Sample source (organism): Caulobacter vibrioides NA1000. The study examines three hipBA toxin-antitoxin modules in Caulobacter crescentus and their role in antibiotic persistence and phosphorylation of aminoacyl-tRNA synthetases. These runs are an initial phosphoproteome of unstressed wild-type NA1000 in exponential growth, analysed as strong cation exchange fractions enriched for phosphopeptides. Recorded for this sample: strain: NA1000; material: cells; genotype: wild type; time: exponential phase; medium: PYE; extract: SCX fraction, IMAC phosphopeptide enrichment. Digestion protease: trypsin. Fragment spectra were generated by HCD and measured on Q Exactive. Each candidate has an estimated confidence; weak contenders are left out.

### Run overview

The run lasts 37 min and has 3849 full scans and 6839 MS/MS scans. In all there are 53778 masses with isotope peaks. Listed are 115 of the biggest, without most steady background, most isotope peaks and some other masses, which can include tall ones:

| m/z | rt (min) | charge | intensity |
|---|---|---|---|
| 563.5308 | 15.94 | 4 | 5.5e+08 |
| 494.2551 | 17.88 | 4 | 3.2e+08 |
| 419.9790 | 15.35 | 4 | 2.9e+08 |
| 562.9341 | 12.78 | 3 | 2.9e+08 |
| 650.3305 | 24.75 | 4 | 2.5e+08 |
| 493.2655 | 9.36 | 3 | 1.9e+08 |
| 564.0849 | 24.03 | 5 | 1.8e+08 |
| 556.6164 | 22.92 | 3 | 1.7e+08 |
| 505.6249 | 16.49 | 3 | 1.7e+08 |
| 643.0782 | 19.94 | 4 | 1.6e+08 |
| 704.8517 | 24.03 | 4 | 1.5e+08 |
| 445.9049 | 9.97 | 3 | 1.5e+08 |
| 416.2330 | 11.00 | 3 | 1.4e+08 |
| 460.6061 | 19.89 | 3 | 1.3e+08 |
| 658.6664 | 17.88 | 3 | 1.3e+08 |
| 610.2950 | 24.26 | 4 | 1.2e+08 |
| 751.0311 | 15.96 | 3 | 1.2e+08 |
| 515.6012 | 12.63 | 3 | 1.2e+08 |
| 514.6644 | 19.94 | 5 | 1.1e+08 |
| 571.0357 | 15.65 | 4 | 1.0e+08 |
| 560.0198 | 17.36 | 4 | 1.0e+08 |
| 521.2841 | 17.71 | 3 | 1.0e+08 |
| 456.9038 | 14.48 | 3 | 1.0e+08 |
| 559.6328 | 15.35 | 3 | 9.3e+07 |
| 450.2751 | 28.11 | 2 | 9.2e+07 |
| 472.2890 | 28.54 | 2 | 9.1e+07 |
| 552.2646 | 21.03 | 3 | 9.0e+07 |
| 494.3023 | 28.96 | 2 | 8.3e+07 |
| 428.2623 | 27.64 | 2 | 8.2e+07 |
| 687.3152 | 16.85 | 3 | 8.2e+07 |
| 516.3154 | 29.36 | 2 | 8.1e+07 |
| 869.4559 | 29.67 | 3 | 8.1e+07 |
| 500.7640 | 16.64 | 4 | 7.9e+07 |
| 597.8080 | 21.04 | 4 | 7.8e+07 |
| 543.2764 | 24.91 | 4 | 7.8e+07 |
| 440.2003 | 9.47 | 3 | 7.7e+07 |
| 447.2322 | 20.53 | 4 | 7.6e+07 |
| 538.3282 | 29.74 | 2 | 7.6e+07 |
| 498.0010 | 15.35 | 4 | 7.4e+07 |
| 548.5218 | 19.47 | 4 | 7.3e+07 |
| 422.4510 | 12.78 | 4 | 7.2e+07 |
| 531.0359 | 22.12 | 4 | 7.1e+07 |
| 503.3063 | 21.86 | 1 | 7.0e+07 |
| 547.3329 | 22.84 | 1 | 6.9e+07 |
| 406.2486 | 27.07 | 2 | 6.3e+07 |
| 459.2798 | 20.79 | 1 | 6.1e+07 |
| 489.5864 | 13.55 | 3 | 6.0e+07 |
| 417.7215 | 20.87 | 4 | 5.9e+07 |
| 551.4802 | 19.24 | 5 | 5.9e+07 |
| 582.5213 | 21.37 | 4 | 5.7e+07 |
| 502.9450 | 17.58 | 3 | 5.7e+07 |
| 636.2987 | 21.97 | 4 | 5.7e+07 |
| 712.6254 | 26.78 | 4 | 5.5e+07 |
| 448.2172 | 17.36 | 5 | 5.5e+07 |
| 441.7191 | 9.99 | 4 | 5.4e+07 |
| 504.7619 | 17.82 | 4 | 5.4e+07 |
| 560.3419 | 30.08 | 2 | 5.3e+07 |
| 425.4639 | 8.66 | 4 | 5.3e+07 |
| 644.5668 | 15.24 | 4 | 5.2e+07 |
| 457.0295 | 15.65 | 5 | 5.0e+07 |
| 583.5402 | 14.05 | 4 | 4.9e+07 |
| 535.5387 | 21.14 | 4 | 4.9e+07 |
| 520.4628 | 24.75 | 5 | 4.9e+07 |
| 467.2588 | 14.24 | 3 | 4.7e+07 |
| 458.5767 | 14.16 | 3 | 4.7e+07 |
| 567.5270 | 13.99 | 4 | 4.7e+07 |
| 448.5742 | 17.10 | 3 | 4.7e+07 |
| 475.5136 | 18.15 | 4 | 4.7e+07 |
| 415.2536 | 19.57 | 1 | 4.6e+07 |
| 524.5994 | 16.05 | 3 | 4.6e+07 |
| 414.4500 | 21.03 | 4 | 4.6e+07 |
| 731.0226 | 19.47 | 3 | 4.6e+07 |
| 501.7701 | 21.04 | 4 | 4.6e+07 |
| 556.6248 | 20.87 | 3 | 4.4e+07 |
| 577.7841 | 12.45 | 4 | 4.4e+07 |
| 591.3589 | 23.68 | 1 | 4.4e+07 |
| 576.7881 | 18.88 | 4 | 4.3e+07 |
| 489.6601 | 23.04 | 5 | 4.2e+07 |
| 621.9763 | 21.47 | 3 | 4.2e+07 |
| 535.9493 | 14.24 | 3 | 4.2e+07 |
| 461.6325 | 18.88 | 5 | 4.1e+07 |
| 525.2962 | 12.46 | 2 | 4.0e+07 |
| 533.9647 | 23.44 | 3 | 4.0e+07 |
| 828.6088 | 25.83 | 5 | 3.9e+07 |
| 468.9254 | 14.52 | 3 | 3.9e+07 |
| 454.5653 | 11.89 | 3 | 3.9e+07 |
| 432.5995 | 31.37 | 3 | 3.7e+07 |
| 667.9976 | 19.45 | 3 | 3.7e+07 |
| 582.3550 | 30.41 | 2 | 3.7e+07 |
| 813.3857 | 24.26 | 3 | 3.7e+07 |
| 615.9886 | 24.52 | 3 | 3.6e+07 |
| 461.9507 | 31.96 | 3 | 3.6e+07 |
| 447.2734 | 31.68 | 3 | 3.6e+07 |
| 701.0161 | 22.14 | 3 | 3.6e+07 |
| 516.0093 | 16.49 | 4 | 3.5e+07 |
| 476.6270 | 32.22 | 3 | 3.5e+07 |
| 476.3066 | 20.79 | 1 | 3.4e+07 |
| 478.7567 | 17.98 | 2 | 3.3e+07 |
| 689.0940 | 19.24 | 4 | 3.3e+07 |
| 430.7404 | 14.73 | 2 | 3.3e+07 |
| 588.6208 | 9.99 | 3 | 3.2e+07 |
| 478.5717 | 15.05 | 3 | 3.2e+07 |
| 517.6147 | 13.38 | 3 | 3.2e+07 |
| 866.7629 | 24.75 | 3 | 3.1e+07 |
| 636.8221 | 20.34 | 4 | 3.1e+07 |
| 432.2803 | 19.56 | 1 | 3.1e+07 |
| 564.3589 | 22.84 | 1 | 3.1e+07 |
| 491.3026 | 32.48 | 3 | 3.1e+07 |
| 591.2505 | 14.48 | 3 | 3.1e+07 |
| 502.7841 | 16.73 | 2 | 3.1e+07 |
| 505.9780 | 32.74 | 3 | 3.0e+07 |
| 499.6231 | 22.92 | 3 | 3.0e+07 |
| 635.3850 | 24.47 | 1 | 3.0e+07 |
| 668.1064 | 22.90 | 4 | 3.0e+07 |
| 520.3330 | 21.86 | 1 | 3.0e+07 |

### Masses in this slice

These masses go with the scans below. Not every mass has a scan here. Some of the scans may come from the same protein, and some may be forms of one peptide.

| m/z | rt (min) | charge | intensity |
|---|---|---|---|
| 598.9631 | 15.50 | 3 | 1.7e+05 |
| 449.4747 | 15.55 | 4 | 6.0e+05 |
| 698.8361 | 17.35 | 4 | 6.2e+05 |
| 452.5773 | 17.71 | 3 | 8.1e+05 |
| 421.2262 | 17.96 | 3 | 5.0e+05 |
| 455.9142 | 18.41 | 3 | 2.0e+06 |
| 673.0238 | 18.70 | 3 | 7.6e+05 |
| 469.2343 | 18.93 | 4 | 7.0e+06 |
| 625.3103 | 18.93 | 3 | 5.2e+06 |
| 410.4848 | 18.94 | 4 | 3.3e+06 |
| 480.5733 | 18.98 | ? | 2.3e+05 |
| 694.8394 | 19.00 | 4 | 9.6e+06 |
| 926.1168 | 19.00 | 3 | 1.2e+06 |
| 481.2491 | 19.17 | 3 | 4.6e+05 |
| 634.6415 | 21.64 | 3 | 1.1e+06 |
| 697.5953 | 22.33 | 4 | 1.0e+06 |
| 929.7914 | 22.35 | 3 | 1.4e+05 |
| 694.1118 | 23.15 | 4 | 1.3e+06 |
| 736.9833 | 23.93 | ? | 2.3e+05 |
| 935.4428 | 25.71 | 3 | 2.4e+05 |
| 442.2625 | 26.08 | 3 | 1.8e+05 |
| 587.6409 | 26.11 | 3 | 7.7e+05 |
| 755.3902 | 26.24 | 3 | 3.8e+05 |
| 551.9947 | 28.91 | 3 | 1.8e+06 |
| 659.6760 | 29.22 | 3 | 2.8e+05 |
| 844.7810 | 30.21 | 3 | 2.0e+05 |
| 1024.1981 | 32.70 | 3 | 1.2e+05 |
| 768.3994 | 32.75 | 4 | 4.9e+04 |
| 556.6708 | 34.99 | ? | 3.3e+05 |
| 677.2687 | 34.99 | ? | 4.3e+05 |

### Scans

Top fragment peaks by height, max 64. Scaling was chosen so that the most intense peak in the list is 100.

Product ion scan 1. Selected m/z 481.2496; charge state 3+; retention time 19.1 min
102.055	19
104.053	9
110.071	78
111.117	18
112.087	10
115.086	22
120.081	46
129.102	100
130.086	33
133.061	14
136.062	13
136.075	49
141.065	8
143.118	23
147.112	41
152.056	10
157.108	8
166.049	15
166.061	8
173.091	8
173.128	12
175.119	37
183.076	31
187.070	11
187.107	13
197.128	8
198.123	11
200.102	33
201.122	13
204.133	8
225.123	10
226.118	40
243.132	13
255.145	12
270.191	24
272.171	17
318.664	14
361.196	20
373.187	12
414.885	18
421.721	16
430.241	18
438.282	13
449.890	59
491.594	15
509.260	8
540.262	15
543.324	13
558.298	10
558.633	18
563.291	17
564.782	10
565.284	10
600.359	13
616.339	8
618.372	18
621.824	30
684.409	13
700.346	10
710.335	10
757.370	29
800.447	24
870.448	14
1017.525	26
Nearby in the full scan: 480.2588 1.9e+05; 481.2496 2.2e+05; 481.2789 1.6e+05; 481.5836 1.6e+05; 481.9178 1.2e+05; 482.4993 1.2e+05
Peak labels:
175.119  y1
272.171  y2
563.291  y4
700.346  y5
757.370  y6
870.448  y7
1017.525  y8
509.260  y8(2+)
621.824  y10(2+)
414.885  y10(3+)
200.102  b2
157.108  y1-18
255.145  y2-17
564.782  y9-17(2+)
183.076  b2-17
373.187  internal-PQF
110.071  immonium H
112.087  immonium R-17
120.081  immonium F
136.075  immonium Y
565.284  y9-17(2+) M+1
Candidates:
#1 AQPQFLGHYQPR (very high)

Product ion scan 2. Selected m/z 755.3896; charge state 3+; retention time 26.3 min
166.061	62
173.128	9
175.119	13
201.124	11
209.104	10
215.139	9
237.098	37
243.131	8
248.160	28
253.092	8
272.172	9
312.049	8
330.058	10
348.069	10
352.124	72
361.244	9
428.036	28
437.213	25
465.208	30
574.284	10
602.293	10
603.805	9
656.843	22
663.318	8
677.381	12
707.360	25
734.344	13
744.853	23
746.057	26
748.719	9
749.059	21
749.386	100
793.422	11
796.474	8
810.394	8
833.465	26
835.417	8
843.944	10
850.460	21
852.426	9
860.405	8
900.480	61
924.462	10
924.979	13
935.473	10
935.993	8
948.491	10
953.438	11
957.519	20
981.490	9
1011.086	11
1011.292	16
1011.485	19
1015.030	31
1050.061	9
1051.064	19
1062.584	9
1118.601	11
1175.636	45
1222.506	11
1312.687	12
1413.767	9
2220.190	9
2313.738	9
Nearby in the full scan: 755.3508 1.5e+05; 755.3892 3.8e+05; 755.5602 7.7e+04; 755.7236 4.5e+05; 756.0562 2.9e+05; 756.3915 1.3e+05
Peak labels:
248.160  y2
361.244  y3
677.381  y6
833.465  y8
948.491  y9
1118.601  y11
1175.636  y12
1312.687  y13
656.843  y13(2+)
707.360  y14(2+)
900.480  y18(2+)
1050.061  y21(2+)
166.061  b1
237.098  b2
352.124  b3
465.208  b4
602.293  b12(2+)
744.853  b15(2+)
734.344  b7-18
209.104  a2
437.213  a4
749.386  precursor-18(3+)
173.128  internal-VT-28
201.124  internal-VT
215.139  internal-LT
Candidates:
#1 (fo)-HADLTSVVTHGGLDGVTSQLTK (high)

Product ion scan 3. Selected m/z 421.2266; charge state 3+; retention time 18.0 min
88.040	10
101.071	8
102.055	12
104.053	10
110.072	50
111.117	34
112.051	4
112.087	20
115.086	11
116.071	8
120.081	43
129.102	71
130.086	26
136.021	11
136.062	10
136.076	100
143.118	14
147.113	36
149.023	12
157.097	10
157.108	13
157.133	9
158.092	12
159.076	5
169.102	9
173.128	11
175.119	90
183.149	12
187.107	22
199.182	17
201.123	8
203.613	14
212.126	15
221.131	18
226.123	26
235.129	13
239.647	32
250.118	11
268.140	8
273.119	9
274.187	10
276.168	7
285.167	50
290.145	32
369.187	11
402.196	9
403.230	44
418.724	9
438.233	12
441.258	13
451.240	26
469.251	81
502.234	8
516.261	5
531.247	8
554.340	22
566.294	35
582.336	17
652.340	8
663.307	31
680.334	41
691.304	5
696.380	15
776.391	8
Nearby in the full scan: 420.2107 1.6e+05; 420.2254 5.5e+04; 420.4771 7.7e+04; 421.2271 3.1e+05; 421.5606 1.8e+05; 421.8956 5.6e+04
Peak labels:
175.119  y1
290.145  y2
403.230  y3
566.294  y4
680.334  y5
285.167  b2
469.251  b4
235.129  b4(2+)
582.336  b5
696.380  b6
157.108  y1-18
158.092  y1-17
273.119  y2-17
663.307  y5-17
776.391  y6-17
268.140  b2-17
451.240  b4-18
226.123  b4-18(2+)
441.258  a4
554.340  a5
173.128  internal-SI-28
201.123  internal-SI
88.040  immonium D
101.071  immonium Q
112.087  immonium R-17
136.076  immonium Y
Candidates:
#1 RQPSINYLDR (very high)

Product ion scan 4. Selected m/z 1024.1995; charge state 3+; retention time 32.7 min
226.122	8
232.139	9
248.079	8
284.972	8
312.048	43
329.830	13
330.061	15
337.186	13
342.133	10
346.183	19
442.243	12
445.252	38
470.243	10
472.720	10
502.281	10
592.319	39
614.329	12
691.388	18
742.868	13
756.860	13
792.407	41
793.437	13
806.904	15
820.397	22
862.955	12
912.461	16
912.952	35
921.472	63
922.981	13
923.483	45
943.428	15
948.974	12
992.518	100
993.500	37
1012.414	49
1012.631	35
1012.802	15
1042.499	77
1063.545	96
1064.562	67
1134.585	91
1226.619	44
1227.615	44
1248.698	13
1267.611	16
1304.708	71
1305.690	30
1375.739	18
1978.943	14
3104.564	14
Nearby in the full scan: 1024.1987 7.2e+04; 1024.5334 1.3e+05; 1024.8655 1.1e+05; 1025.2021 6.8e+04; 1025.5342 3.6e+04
Peak labels:
232.139  y2
346.183  y3
445.252  y4
592.319  y5
691.388  y6
921.472  y8
992.518  y9
1063.545  y10
1134.585  y11
1304.708  y13
1375.739  y14
922.981  y19(2+)
1226.619  b13
912.461  b20(2+)
923.483  b10-18
337.186  internal-PPAA
1227.615  b13 M+1
Candidates:
#1 ALPPAAPAHDGEVPAGPFAGLAAAETVFVNGR (high)

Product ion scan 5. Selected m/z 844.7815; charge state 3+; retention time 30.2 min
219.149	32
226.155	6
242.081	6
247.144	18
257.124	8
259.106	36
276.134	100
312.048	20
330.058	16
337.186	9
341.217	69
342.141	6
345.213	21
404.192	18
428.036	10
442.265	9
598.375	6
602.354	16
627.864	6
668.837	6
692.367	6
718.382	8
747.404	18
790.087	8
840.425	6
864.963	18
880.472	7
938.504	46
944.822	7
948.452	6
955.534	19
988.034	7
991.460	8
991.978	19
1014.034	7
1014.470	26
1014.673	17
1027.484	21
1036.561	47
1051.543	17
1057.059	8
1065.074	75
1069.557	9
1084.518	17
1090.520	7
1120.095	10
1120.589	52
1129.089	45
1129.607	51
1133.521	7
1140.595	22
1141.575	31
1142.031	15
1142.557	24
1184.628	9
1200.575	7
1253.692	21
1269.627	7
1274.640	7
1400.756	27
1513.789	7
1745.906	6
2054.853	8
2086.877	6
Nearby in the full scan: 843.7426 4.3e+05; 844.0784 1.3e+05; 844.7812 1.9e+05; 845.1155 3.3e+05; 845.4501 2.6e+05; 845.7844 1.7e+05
Peak labels:
341.217  y3
442.265  y4
598.375  y5
1069.557  y9
1140.595  y10
1253.692  y11
1400.756  y12
864.963  y15(2+)
938.504  y16(2+)
988.034  y17(2+)
1036.561  y18(2+)
1065.074  y19(2+)
1129.089  y20(2+)
276.134  b2
404.192  b3
226.155  y2-18
1051.543  y9-18
692.367  y12-17(2+)
1120.095  y20-18(2+)
1120.589  y20-17(2+)
259.106  b2-17
219.149  internal-VF-28
247.144  internal-VF
257.124  internal-QQ
Candidates:
#1 FQQGPVFTNLFLADELNRTPPK (very high)

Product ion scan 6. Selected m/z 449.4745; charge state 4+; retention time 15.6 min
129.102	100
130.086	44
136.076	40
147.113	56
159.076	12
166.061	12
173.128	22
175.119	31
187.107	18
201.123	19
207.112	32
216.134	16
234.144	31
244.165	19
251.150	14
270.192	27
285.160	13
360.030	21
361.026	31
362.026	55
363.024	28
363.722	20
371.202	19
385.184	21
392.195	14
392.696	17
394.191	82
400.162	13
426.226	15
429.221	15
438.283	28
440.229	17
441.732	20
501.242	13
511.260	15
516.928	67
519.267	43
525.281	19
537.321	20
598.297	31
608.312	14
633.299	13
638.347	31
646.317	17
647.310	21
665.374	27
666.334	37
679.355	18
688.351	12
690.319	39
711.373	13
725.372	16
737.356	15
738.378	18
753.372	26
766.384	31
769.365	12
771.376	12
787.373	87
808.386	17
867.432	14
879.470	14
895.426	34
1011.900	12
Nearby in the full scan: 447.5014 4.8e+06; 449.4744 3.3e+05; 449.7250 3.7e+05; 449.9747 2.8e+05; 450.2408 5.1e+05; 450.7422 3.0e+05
Peak labels:
147.113  y1
234.144  y2
371.202  y3
633.299  y5
690.319  y6
787.373  y7
394.191  y7(2+)
201.123  b2
711.373  b7
879.470  b9
129.102  y1-18
130.086  y1-17
216.134  y2-18
769.365  y7-18
385.184  y7-18(2+)
173.128  a2
244.165  a3
400.162  internal-FDH
608.312  internal-PRGEPA
Candidates:
#1 LSAPRGEPAEPGFDHSK (very high)

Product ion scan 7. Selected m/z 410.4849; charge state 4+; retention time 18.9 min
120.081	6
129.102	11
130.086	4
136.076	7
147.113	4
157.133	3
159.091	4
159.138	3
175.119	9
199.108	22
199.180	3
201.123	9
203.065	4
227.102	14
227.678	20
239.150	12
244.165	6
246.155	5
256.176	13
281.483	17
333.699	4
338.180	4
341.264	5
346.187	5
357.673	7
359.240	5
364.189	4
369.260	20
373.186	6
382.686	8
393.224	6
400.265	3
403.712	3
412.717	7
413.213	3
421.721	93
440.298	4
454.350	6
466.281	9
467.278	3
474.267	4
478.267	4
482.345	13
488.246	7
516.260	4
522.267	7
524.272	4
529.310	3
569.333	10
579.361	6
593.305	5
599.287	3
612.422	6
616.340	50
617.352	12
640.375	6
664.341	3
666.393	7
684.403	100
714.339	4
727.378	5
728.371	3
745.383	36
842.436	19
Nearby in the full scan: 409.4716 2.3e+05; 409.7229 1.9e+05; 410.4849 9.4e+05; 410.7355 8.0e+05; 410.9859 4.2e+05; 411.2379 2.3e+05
Peak labels:
147.113  y1
244.165  y2
400.265  y3
529.310  y4
616.340  y5
745.383  y6
842.436  y7
421.721  y7(2+)
281.483  y7(3+)
478.267  y8(2+)
256.176  b2
369.260  b3
482.345  b4
684.403  b6
129.102  y1-18
130.086  y1-17
727.378  y6-18
364.189  y6-18(2+)
412.717  y7-18(2+)
239.150  b2-17
120.081  b2-17(2+)
666.393  b6-18
333.699  b6-18(2+)
341.264  a3
454.350  a4
199.108  internal-PE-28
201.123  internal-LS
203.065  internal-SD
227.102  internal-PE
Candidates:
#1 VRLLSDIPESERPK (very high)

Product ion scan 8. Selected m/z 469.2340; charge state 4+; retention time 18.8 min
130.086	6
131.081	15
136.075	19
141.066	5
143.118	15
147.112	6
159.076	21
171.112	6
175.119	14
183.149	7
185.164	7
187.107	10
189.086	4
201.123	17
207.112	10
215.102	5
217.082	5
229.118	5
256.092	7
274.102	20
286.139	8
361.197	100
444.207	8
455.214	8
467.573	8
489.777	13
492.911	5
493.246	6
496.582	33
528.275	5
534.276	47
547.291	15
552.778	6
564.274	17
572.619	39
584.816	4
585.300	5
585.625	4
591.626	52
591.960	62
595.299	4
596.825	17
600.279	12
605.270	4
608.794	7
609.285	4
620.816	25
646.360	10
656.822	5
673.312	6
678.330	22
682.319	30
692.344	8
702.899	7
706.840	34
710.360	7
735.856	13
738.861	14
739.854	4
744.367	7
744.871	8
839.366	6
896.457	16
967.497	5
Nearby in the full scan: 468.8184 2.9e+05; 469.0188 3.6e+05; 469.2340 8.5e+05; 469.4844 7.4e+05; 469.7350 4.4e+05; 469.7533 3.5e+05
Peak labels:
175.119  y1
361.197  y2
605.270  y4
608.794  y9(2+)
467.573  y11(3+)
744.367  y12(2+)
496.582  y12(3+)
534.276  y13(3+)
572.619  y14(3+)
591.626  y15(3+)
159.076  b2
274.102  b3
600.279  y9-17(2+)
656.822  y10-17(2+)
692.344  y11-17(2+)
735.856  y12-17(2+)
141.066  b2-18
256.092  b3-18
131.081  a2
201.123  internal-LS
229.118  internal-DL
286.139  internal-GDL
591.960  y15(3+) M+1
744.871  y12(2+) M+1
Candidates:
#1 TGDLSALPSRRDEDWR (very high)

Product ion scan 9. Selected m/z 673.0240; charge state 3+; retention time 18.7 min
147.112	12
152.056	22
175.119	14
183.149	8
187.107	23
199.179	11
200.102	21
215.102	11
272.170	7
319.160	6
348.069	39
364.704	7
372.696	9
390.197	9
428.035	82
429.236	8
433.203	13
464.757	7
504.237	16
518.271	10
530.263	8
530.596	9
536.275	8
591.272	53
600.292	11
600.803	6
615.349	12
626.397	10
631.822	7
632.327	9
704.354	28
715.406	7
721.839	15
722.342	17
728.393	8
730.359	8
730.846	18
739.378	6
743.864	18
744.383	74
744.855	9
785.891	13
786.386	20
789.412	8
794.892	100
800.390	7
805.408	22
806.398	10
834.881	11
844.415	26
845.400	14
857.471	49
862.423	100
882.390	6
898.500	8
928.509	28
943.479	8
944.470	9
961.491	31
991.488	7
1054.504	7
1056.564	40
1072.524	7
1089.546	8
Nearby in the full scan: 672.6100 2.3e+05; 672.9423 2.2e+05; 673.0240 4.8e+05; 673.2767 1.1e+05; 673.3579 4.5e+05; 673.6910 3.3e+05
Peak labels:
147.112  y1
319.160  y3
433.203  y4
504.237  y5
591.272  y6
704.354  y7
805.408  y8
862.423  y9
961.491  y10
1089.546  y11
615.349  b6
744.383  b7
372.696  b7(2+)
857.471  b8
429.236  b8(2+)
928.509  b9
464.757  b9(2+)
1056.564  b10
844.415  y9-18
845.400  y9-17
943.479  y10-18
944.470  y10-17
1072.524  y11-17
536.275  y11-18(2+)
785.891  y16-17(2+)
200.102  internal-AQ
786.386  y16-17(2+) M+1
Candidates:
#1 KVTTNAEIAQVGTISANGDK (very high)

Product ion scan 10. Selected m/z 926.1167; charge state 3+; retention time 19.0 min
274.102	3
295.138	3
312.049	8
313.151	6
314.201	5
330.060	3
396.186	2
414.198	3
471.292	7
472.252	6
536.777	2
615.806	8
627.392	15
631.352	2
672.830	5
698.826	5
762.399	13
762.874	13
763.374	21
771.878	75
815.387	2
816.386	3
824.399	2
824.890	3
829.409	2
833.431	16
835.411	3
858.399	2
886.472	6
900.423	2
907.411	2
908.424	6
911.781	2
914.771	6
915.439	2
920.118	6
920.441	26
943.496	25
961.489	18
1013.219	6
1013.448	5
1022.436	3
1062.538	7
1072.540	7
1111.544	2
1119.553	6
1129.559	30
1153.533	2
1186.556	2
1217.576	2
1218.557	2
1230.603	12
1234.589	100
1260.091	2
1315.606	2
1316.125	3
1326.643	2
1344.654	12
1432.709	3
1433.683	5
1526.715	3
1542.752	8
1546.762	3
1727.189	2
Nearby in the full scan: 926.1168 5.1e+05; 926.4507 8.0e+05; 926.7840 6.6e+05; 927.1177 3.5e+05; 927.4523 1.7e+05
Peak labels:
471.292  y4
627.392  y5
314.201  y5(2+)
886.472  y8
943.496  y9
472.252  y9(2+)
1072.540  y10
536.777  y10(2+)
1129.559  y11
1230.603  y12
615.806  y12(2+)
1344.654  y13
672.830  y13(2+)
1542.752  y15
771.878  y15(2+)
829.409  y16(2+)
908.424  y18(2+)
631.352  b5
762.399  b6
833.431  b7
961.489  b8
1062.538  b9
1119.553  b10
1234.589  b11
1432.709  b13
1546.762  b14
824.399  b15(2+)
1153.533  b22(2+)
1315.606  b25(2+)
1111.544  y11-18
1326.643  y13-18
762.874  y15-18(2+)
763.374  y15-17(2+)
1217.576  b11-17
815.387  b15-18(2+)
920.118  precursor-18(3+)
920.441  precursor-17(3+)
274.102  internal-TGD
295.138  internal-PTN-18
313.151  internal-PTN
414.198  internal-PTNT
Candidates:
#1 VIDRFMAQTGDPTNTGEGGSDRPNLK (very high)

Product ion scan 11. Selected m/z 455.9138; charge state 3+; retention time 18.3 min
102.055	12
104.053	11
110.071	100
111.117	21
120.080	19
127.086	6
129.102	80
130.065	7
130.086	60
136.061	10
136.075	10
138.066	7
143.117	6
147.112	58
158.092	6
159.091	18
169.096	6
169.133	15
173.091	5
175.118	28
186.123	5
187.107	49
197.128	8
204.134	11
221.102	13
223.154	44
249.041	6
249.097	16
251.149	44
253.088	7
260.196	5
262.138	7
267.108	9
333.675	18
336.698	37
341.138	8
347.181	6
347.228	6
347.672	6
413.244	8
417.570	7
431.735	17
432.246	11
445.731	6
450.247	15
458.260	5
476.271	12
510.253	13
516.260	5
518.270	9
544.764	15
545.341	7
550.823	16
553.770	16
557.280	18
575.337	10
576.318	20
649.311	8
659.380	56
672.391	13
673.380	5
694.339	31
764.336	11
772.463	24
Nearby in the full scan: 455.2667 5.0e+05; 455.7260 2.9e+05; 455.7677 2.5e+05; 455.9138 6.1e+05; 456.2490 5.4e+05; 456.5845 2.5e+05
Peak labels:
147.112  y1
260.196  y2
347.228  y3
476.271  y4
575.337  y5
672.391  y6
336.698  y6(2+)
576.318  y9(2+)
417.570  y10(3+)
557.280  b4
694.339  b5
347.672  b5(2+)
445.731  b7(2+)
510.253  b8(2+)
553.770  b9(2+)
129.102  y1-18
130.086  y1-17
458.260  y4-18
544.764  b9-18(2+)
187.107  a2
169.133  internal-PV-28
197.128  internal-PV
102.055  immonium E
110.071  immonium H
159.091  immonium W
Candidates:
#1 DVWRHPVESLK (very high)

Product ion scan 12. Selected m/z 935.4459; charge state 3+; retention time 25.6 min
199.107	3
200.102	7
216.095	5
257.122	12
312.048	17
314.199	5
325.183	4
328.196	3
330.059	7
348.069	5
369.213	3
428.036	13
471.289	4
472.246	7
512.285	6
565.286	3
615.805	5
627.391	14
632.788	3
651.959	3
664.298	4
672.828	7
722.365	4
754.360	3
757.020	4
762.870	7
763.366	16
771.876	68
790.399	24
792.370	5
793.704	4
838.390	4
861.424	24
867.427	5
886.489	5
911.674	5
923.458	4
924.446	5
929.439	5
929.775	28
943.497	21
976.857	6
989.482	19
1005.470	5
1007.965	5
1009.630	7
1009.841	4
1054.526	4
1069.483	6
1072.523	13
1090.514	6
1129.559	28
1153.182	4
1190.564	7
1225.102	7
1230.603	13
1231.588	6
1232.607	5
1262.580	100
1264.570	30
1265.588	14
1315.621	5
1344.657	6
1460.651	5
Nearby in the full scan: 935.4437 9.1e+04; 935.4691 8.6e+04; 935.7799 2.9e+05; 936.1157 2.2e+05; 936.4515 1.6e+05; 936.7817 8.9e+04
Relative to scan 10, the neutral mass is about 27.99 Da heavier. Shared peaks include scan 10's y9(2+), y10, y11, y12, y12(2+), y13, y13(2+) and y15(2+). Shifted by that mass: that scan's b6 to 790.399, b7 to 861.424, b8 to 989.482, b9 to 1090.514, b11 to 1262.580.
Peak labels:
471.289  y4
627.391  y5
314.199  y5(2+)
886.489  y8
943.497  y9
472.246  y9(2+)
1072.523  y10
1129.559  y11
565.286  y11(2+)
1230.603  y12
615.805  y12(2+)
1344.657  y13
672.828  y13(2+)
771.876  y15(2+)
1007.965  y20(2+)
1225.102  y23(2+)
512.285  b4
790.399  b6
861.424  b7
989.482  b8
1090.514  b9
1262.580  b11
838.390  b15(2+)
1054.526  y10-18
762.870  y15-18(2+)
763.366  y15-17(2+)
1264.570  b24-17(2+)
929.439  precursor-18(3+)
929.775  precursor-17(3+)
199.107  internal-PT
200.102  internal-AQ
216.095  internal-TN
325.183  internal-PNL
Candidates:
#1 (fo)-VIDRFMAQTGDPTNTGEGGSDRPNLK (high)

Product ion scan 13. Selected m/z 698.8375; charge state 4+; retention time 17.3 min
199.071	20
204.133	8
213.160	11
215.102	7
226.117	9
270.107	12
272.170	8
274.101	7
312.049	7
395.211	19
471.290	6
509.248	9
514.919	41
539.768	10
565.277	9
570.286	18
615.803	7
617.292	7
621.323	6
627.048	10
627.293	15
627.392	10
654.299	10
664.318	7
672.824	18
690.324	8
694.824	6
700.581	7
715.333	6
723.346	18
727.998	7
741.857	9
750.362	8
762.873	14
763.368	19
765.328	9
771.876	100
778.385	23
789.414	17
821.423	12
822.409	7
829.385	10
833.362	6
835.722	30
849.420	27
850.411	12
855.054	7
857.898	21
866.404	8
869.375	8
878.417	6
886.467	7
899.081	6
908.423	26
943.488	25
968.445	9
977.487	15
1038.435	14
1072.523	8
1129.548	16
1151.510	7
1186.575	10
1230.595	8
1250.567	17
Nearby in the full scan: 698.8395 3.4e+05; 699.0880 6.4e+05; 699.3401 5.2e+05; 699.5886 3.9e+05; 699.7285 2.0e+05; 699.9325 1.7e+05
Against scan 10, this peptide measures about 15.99 Da heavier. Recurring here: that scan's y9, y10, y11, y12, y12(2+), y13(2+), y15(2+) and y18(2+). Shifted by that mass: scan 10's b6 to 778.385, b7 to 849.420, b8 to 977.487, b11 to 1250.567.
Peak labels:
471.290  y4
627.392  y5
886.467  y8
943.488  y9
1072.523  y10
1129.548  y11
565.277  y11(2+)
1230.595  y12
615.803  y12(2+)
672.824  y13(2+)
723.346  y14(2+)
771.876  y15(2+)
514.919  y15(3+)
829.385  y16(2+)
857.898  y17(2+)
908.423  y18(2+)
213.160  b2
778.385  b6
849.420  b7
977.487  b8
539.768  b9(2+)
1250.567  b11
664.318  y13-17(2+)
762.873  y15-18(2+)
763.368  y15-17(2+)
1186.575  b11-64
821.423  a7
270.107  internal-GDP
274.101  internal-TGD
Candidates:
#1 VIDRFM(ox)AQTGDPTNTGEGGSDRPNLK (very high)

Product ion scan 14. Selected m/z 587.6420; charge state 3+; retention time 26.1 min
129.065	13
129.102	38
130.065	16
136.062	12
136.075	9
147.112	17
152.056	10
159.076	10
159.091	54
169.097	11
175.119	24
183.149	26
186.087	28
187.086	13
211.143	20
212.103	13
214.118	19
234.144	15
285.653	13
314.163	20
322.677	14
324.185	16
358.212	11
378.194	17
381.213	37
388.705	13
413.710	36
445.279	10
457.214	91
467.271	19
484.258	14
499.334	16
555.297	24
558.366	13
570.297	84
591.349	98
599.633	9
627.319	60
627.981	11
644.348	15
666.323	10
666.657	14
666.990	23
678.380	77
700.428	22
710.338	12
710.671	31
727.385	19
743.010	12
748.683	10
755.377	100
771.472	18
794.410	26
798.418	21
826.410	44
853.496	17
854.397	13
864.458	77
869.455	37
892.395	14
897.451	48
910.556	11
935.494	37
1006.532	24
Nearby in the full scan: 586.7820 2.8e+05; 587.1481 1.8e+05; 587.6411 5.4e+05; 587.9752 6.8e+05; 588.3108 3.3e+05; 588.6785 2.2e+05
Peak labels:
147.112  y1
234.144  y2
381.213  y3
591.349  y5
678.380  y6
864.458  y7
935.494  y8
1006.532  y9
457.214  b4
570.297  b5
285.653  b5(2+)
627.319  b6
314.163  b6(2+)
755.377  b7
378.194  b7(2+)
826.410  b8
413.710  b8(2+)
897.451  b9
129.102  y1-18
727.385  a7
798.418  a8
869.455  a9
183.149  internal-PL-28
186.087  internal-AN
211.143  internal-PL
358.212  internal-PLF
159.091  immonium W
Candidates:
#1 RANDLGQAAWSPLFSK (very high)

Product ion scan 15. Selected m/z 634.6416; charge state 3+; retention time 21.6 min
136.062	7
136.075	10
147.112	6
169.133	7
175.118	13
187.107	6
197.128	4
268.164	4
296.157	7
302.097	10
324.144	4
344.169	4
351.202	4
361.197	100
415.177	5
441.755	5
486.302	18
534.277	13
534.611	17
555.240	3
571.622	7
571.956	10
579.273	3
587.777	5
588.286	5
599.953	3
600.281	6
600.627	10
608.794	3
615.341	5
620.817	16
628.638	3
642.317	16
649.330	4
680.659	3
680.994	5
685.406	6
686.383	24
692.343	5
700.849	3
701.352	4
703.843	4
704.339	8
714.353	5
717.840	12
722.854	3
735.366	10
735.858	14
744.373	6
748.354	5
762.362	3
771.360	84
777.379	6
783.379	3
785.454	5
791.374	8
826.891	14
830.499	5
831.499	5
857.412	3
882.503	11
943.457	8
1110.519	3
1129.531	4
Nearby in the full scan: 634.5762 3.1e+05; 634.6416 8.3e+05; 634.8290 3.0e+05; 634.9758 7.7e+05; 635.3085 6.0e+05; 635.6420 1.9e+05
Against scan 8, this peptide measures about 28.00 Da heavier. Recurring here: that scan's y1, y2, y9(2+), y12(2+) and y13(3+). Moved by the same mass: that scan's b3 to 302.097.
Peak labels:
175.118  y1
361.197  y2
608.794  y9(2+)
700.849  y11(2+)
744.373  y12(2+)
534.277  y13(3+)
302.097  b3
415.177  b4
783.379  b8
649.330  b12(2+)
771.360  b14(2+)
344.169  y2-17
600.281  y9-17(2+)
692.343  y11-17(2+)
735.366  y12-18(2+)
735.858  y12-17(2+)
555.240  b6-18
762.362  b14-18(2+)
628.638  precursor-18(3+)
534.611  y13(3+) M+1
701.352  y11(2+) M+1
Candidates:
#1 (fo)-TGDLSALPSRRDEDWR (high)

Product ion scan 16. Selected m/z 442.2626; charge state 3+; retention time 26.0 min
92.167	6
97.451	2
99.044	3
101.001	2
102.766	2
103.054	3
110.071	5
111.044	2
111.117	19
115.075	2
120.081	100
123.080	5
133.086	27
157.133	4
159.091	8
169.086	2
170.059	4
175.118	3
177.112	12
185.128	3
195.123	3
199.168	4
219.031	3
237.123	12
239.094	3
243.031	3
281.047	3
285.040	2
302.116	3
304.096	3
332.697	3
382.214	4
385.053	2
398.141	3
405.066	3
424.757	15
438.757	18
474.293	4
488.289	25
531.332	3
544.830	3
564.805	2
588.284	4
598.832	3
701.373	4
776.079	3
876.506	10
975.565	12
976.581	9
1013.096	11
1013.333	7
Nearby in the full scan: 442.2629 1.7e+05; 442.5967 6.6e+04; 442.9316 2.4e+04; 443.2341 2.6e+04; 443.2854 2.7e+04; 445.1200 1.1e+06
Peak labels:
237.123  y2
185.128  b2
382.214  b7(2+)
876.506  b8
438.757  b8(2+)
975.565  b9
488.289  b9(2+)
544.830  b10(2+)
157.133  a2
110.071  immonium H
120.081  immonium F
Candidates:
#1 LAVHREGLVLFA (high)

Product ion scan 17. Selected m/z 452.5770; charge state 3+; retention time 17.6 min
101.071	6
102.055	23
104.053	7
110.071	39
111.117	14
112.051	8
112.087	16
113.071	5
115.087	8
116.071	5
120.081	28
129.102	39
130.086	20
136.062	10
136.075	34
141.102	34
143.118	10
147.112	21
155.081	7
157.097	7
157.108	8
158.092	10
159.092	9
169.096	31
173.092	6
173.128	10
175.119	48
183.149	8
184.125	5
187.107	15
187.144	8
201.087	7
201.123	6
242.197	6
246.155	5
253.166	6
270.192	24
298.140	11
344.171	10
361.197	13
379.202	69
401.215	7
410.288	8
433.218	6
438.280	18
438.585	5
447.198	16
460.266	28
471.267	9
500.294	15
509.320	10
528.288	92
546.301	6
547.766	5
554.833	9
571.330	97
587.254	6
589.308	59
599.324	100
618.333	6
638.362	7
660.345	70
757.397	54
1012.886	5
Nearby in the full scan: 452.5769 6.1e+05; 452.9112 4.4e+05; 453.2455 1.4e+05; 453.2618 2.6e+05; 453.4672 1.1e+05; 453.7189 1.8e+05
Peak labels:
175.119  y1
361.197  y2
460.266  y3
589.308  y4
660.345  y5
757.397  y6
379.202  y6(2+)
471.267  b5
528.288  b6
599.324  b7
157.108  y1-18
158.092  y1-17
344.171  y2-17
120.081  b2-17(2+)
500.294  a6
571.330  a7
141.102  internal-AP-28
169.096  internal-AP
173.092  internal-AE-28
173.128  internal-VT-28
201.087  internal-AE
201.123  internal-VT
298.140  internal-PAE
102.055  immonium E
112.087  immonium R-17
159.092  immonium W
Candidates:
#1 RVTGGGAPAEVWR (very high)

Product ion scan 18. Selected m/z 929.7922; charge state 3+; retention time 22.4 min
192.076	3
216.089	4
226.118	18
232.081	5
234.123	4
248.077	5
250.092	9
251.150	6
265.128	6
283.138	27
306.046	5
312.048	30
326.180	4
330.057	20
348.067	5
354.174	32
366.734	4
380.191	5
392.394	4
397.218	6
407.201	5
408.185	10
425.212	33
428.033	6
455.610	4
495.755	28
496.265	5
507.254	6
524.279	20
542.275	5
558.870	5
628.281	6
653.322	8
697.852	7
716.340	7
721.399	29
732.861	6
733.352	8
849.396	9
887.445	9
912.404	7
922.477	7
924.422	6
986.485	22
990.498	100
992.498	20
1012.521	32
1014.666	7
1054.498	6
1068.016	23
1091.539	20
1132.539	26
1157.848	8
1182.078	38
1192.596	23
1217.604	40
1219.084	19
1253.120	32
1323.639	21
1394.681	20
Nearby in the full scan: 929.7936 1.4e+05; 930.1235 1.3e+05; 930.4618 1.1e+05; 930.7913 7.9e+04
Peak labels:
721.399  y6
990.498  y9
495.755  y9(2+)
1091.539  y10
1192.596  y11
1323.639  y12
1394.681  y13
986.485  y20(2+)
1068.016  y21(2+)
1132.539  y22(2+)
1182.078  y23(2+)
1217.604  y24(2+)
1253.120  y25(2+)
283.138  b3
354.174  b4
425.212  b5
524.279  b6
653.322  b7
732.861  b16(2+)
265.128  b3-18
407.201  b5-18
408.185  b5-17
507.254  b6-17
326.180  a4
397.218  a5
226.118  internal-PQ
Candidates:
#1 GPQAAVEYGAAHGALAMTTPGDTSMVRK (high)

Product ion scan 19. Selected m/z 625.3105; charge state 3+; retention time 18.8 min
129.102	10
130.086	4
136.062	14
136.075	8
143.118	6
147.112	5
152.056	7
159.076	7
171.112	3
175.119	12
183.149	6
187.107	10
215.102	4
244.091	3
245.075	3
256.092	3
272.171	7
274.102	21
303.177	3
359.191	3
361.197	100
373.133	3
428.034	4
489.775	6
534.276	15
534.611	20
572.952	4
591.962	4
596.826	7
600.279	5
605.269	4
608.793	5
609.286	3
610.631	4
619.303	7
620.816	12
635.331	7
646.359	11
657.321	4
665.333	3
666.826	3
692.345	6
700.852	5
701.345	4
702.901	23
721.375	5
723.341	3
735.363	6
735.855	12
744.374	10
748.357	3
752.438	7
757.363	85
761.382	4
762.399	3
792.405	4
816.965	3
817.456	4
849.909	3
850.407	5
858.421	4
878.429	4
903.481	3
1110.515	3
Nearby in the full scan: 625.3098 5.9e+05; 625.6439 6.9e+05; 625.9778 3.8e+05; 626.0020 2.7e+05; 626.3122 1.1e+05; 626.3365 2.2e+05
Same neutral mass as scan 8, in a different charge state and at about the same time. Recurring here: that scan's b2, b3, y1, y2, y4, y9(2+), y12(2+) and y13(3+).
Peak labels:
175.119  y1
361.197  y2
605.269  y4
608.793  y9(2+)
665.333  y10(2+)
700.852  y11(2+)
744.374  y12(2+)
534.276  y13(3+)
858.421  y14(2+)
159.076  b2
274.102  b3
635.331  b12(2+)
757.363  b14(2+)
850.407  b15(2+)
600.279  y9-17(2+)
692.345  y11-17(2+)
735.363  y12-18(2+)
735.855  y12-17(2+)
792.405  y13-17(2+)
849.909  y14-17(2+)
878.429  y15-17(2+)
256.092  b3-18
748.357  b14-18(2+)
619.303  precursor-18(3+)
245.075  internal-DE
534.611  y13(3+) M+1
Candidates:
#1 TGDLSALPSRRDEDWR (very high)

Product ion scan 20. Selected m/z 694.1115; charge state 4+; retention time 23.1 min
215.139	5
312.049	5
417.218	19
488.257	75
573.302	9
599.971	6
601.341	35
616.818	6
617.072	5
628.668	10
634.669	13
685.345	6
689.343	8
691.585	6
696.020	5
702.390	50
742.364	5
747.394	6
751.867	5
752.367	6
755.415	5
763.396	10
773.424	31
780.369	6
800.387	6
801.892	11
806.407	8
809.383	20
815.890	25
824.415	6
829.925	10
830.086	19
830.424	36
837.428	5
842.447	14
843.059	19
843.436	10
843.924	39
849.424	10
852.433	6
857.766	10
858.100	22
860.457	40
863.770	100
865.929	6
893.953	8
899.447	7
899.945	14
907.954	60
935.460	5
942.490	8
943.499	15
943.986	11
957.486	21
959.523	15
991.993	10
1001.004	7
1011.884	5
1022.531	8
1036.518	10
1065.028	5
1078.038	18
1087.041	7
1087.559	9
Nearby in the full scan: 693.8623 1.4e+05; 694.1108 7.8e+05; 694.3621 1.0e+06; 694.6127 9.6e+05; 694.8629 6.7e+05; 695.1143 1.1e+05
Peak labels:
417.218  y3
488.257  y4
601.341  y5
702.390  y6
773.424  y7
860.457  y8
959.523  y9
763.396  y20(3+)
806.407  y21(3+)
830.086  y22(3+)
863.770  y23(3+)
843.924  b15(2+)
907.954  b16(2+)
957.486  b17(2+)
1001.004  b18(2+)
1036.518  b19(2+)
1087.041  b20(2+)
824.415  b23(3+)
755.415  y7-18
842.447  y8-18
843.436  y8-17
942.490  y9-17
899.447  b16-17(2+)
991.993  b18-18(2+)
1078.038  b20-18(2+)
215.139  internal-IT
830.424  y22(3+) M+1
899.945  b16-17(2+) M+1
Candidates:
#1 AITAEERDEAFRTPVQVSATLANQR (very high)

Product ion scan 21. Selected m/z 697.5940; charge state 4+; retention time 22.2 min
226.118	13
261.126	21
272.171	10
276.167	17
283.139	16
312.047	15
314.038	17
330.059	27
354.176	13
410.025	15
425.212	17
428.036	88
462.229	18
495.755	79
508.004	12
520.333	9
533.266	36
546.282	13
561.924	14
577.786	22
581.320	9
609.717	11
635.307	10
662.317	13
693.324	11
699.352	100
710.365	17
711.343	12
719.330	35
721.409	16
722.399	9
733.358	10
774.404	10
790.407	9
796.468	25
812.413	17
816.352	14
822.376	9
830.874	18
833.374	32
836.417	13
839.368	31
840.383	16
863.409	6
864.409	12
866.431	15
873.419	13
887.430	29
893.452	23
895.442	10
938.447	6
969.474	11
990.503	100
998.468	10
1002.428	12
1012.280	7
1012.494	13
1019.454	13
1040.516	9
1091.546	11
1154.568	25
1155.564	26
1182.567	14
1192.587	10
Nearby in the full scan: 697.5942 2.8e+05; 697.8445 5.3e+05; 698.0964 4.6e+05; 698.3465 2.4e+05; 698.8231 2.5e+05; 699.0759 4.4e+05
Same neutral mass as scan 18, in a different charge state and at about the same time. The peaks in common include that scan's b3, b4, b5, y6, y9, y9(2+), y10 and y11.
Peak labels:
721.409  y6
836.417  y7
893.452  y8
990.503  y9
495.755  y9(2+)
1091.546  y10
546.282  y10(2+)
1192.587  y11
662.317  y12(2+)
283.139  b3
354.176  b4
425.212  b5
873.419  b9
635.307  b7-18
998.468  b11-17
840.383  b18-17(2+)
Candidates:
#1 GPQAAVEYGAAHGALAMTTPGDTSMVRK (high)

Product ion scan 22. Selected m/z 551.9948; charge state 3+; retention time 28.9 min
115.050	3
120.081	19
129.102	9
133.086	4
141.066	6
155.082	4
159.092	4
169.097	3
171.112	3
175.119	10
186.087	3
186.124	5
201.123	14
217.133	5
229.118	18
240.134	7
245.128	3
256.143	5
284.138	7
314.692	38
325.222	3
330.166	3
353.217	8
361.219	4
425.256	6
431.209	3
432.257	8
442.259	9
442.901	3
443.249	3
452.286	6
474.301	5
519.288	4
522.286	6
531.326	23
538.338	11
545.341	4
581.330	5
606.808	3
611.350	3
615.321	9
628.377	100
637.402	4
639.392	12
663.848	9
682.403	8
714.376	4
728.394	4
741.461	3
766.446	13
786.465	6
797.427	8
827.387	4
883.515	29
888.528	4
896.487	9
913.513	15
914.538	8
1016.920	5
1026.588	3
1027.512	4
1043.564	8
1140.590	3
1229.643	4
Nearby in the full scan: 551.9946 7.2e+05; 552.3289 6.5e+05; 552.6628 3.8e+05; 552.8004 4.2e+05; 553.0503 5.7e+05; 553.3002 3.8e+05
Peak labels:
175.119  y1
361.219  y3
474.301  y4
531.326  y5
628.377  y6
314.692  y6(2+)
741.461  y7
888.528  y8
186.124  b2
538.338  b6
637.402  b7
766.446  b8
913.513  b9
1026.588  b10
611.350  y6-17
169.097  b2-17
133.086  b3-18(2+)
896.487  b9-17
155.082  internal-PG
171.112  internal-GL
201.123  internal-LS
240.134  internal-PAA
353.217  internal-PAAI
452.286  internal-PAAIV
581.330  internal-PAAIVE
120.081  immonium F
Candidates:
#1 GKPAAIVEFLPGLSVR (very high)
Likely also present: VETPWFVDHLSLGR/3 at m/z 552.62, with b2 229.118, b3 330.166, y4 432.257, y5 545.341, y6 682.403, y7 797.427, y9 1043.564, y10 1229.643

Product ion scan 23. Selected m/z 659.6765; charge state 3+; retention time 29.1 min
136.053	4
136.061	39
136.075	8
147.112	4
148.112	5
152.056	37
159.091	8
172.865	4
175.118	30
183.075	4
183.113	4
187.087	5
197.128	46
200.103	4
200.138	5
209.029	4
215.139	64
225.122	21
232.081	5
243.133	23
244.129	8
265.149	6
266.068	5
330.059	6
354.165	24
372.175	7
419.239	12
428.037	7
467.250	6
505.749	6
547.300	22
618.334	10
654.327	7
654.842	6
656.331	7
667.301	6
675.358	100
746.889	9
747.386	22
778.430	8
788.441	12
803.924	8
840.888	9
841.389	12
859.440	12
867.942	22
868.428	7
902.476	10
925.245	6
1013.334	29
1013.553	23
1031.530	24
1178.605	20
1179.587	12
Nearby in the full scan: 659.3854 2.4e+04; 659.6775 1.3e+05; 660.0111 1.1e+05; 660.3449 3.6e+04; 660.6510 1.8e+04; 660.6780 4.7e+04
Peak labels:
175.118  y1
419.239  y3
547.300  y4
618.334  y5
675.358  y6
788.441  y7
902.476  y8
1031.530  y9
1178.605  y10
746.889  y13(2+)
867.942  y15(2+)
243.133  b2
372.175  b3
859.440  y15-17(2+)
225.122  b2-18
354.165  b3-18
467.250  b4-18
215.139  a2
200.103  internal-AQ
244.129  internal-DK
Candidates:
#1 EIELADKFENLGAQMIR (very high)

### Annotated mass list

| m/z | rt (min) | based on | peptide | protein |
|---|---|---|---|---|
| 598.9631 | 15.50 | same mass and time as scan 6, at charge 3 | LSAPRGEPAEPGFDHSK | Methyltransferase (A0A0H3C9K3) |
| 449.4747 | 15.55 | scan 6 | LSAPRGEPAEPGFDHSK | Methyltransferase (A0A0H3C9K3) |
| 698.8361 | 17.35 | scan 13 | VIDRFM(ox)AQTGDPTNTGEGGSDRPNLK | peptidylprolyl isomerase (A0A0H3C747) |
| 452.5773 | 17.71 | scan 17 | RVTGGGAPAEVWR | pbpX |
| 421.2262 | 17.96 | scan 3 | RQPSINYLDR | pbpX |
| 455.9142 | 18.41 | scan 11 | DVWRHPVESLK | Methyltransferase (A0A0H3C9K3) |
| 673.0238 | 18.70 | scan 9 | KVTTNAEIAQVGTISANGDK | groEL |
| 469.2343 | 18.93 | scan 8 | TGDLSALPSRRDEDWR | sufD |
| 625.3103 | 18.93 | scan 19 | TGDLSALPSRRDEDWR | sufD |
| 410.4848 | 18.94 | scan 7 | VRLLSDIPESERPK | peptidylprolyl isomerase (A0A0H3C747) |
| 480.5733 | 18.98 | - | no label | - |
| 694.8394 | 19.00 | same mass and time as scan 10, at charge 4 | VIDRFMAQTGDPTNTGEGGSDRPNLK | peptidylprolyl isomerase (A0A0H3C747) |
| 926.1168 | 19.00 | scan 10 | VIDRFMAQTGDPTNTGEGGSDRPNLK | peptidylprolyl isomerase (A0A0H3C747) |
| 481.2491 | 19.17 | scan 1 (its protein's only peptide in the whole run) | AQPQFLGHYQPR | Glycosyltransferase family 99 protein WbsX (A0A0H3C4C1) (rests on one peptide) |
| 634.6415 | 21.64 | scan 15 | (fo)-TGDLSALPSRRDEDWR | sufD |
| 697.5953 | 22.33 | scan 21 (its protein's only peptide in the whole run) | GPQAAVEYGAAHGALAMTTPGDTSMVRK | 2-dehydro-3-deoxygluconokinase (A0A0H3C7R2) (rests on one peptide) |
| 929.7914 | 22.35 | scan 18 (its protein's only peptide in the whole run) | GPQAAVEYGAAHGALAMTTPGDTSMVRK | 2-dehydro-3-deoxygluconokinase (A0A0H3C7R2) (rests on one peptide) |
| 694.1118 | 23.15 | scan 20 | AITAEERDEAFRTPVQVSATLANQR | pbpX |
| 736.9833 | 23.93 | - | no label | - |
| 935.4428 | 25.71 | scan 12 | (fo)-VIDRFMAQTGDPTNTGEGGSDRPNLK | peptidylprolyl isomerase (A0A0H3C747) |
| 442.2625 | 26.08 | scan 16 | LAVHREGLVLFA | thrB |
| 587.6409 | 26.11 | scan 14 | RANDLGQAAWSPLFSK | thrB |
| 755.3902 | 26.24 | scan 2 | (fo)-HADLTSVVTHGGLDGVTSQLTK | sufD |
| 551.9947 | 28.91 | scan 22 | GKPAAIVEFLPGLSVR | thrB |
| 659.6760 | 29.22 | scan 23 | EIELADKFENLGAQMIR | groEL |
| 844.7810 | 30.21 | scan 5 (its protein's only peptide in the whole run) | FQQGPVFTNLFLADELNRTPPK | AAA-family ATPase (A0A0H3CBU4) (rests on one peptide) |
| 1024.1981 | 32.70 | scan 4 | ALPPAAPAHDGEVPAGPFAGLAAAETVFVNGR | sufD |
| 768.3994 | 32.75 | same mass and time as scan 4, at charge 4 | ALPPAAPAHDGEVPAGPFAGLAAAETVFVNGR | sufD |
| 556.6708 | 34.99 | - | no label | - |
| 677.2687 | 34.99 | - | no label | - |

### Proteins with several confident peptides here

- Scans 2, 4, 8, 15 and 19: 3 peptides of FeS assembly protein SufD (sufD, A0A0H3C7S9). These scans cover residues 9-24, 34-65 and 201-222 of its 342 residues.
- Scans 3, 17 and 20: 3 peptides of Multimodular transpeptidase-transglycosylase PbpX (pbpX, A0A0H3C6C5). These scans cover residues 59-68, 249-273 and 580-592 of its 653 residues.
- Scans 6 and 11: 2 peptides of Methyltransferase (CCNA_02339, A0A0H3C9K3). These scans cover residues 64-74 and 264-280 of its 298 residues.
- Scans 7, 10, 12 and 13: 2 peptides of peptidylprolyl isomerase (CCNA_01654, A0A0H3C747). These scans cover residues 86-111 and 231-244 of its 282 residues.
- Scans 9 and 23: 2 peptides of Chaperonin GroEL (groEL, B8H163). These scans cover residues 59-75 and 137-156 of its 547 residues.
- Scans 14, 16 and 22: 3 peptides of Homoserine kinase (thrB, B8H4W6). These scans cover residues 96-111, 139-154 and 306-317 of its 317 residues.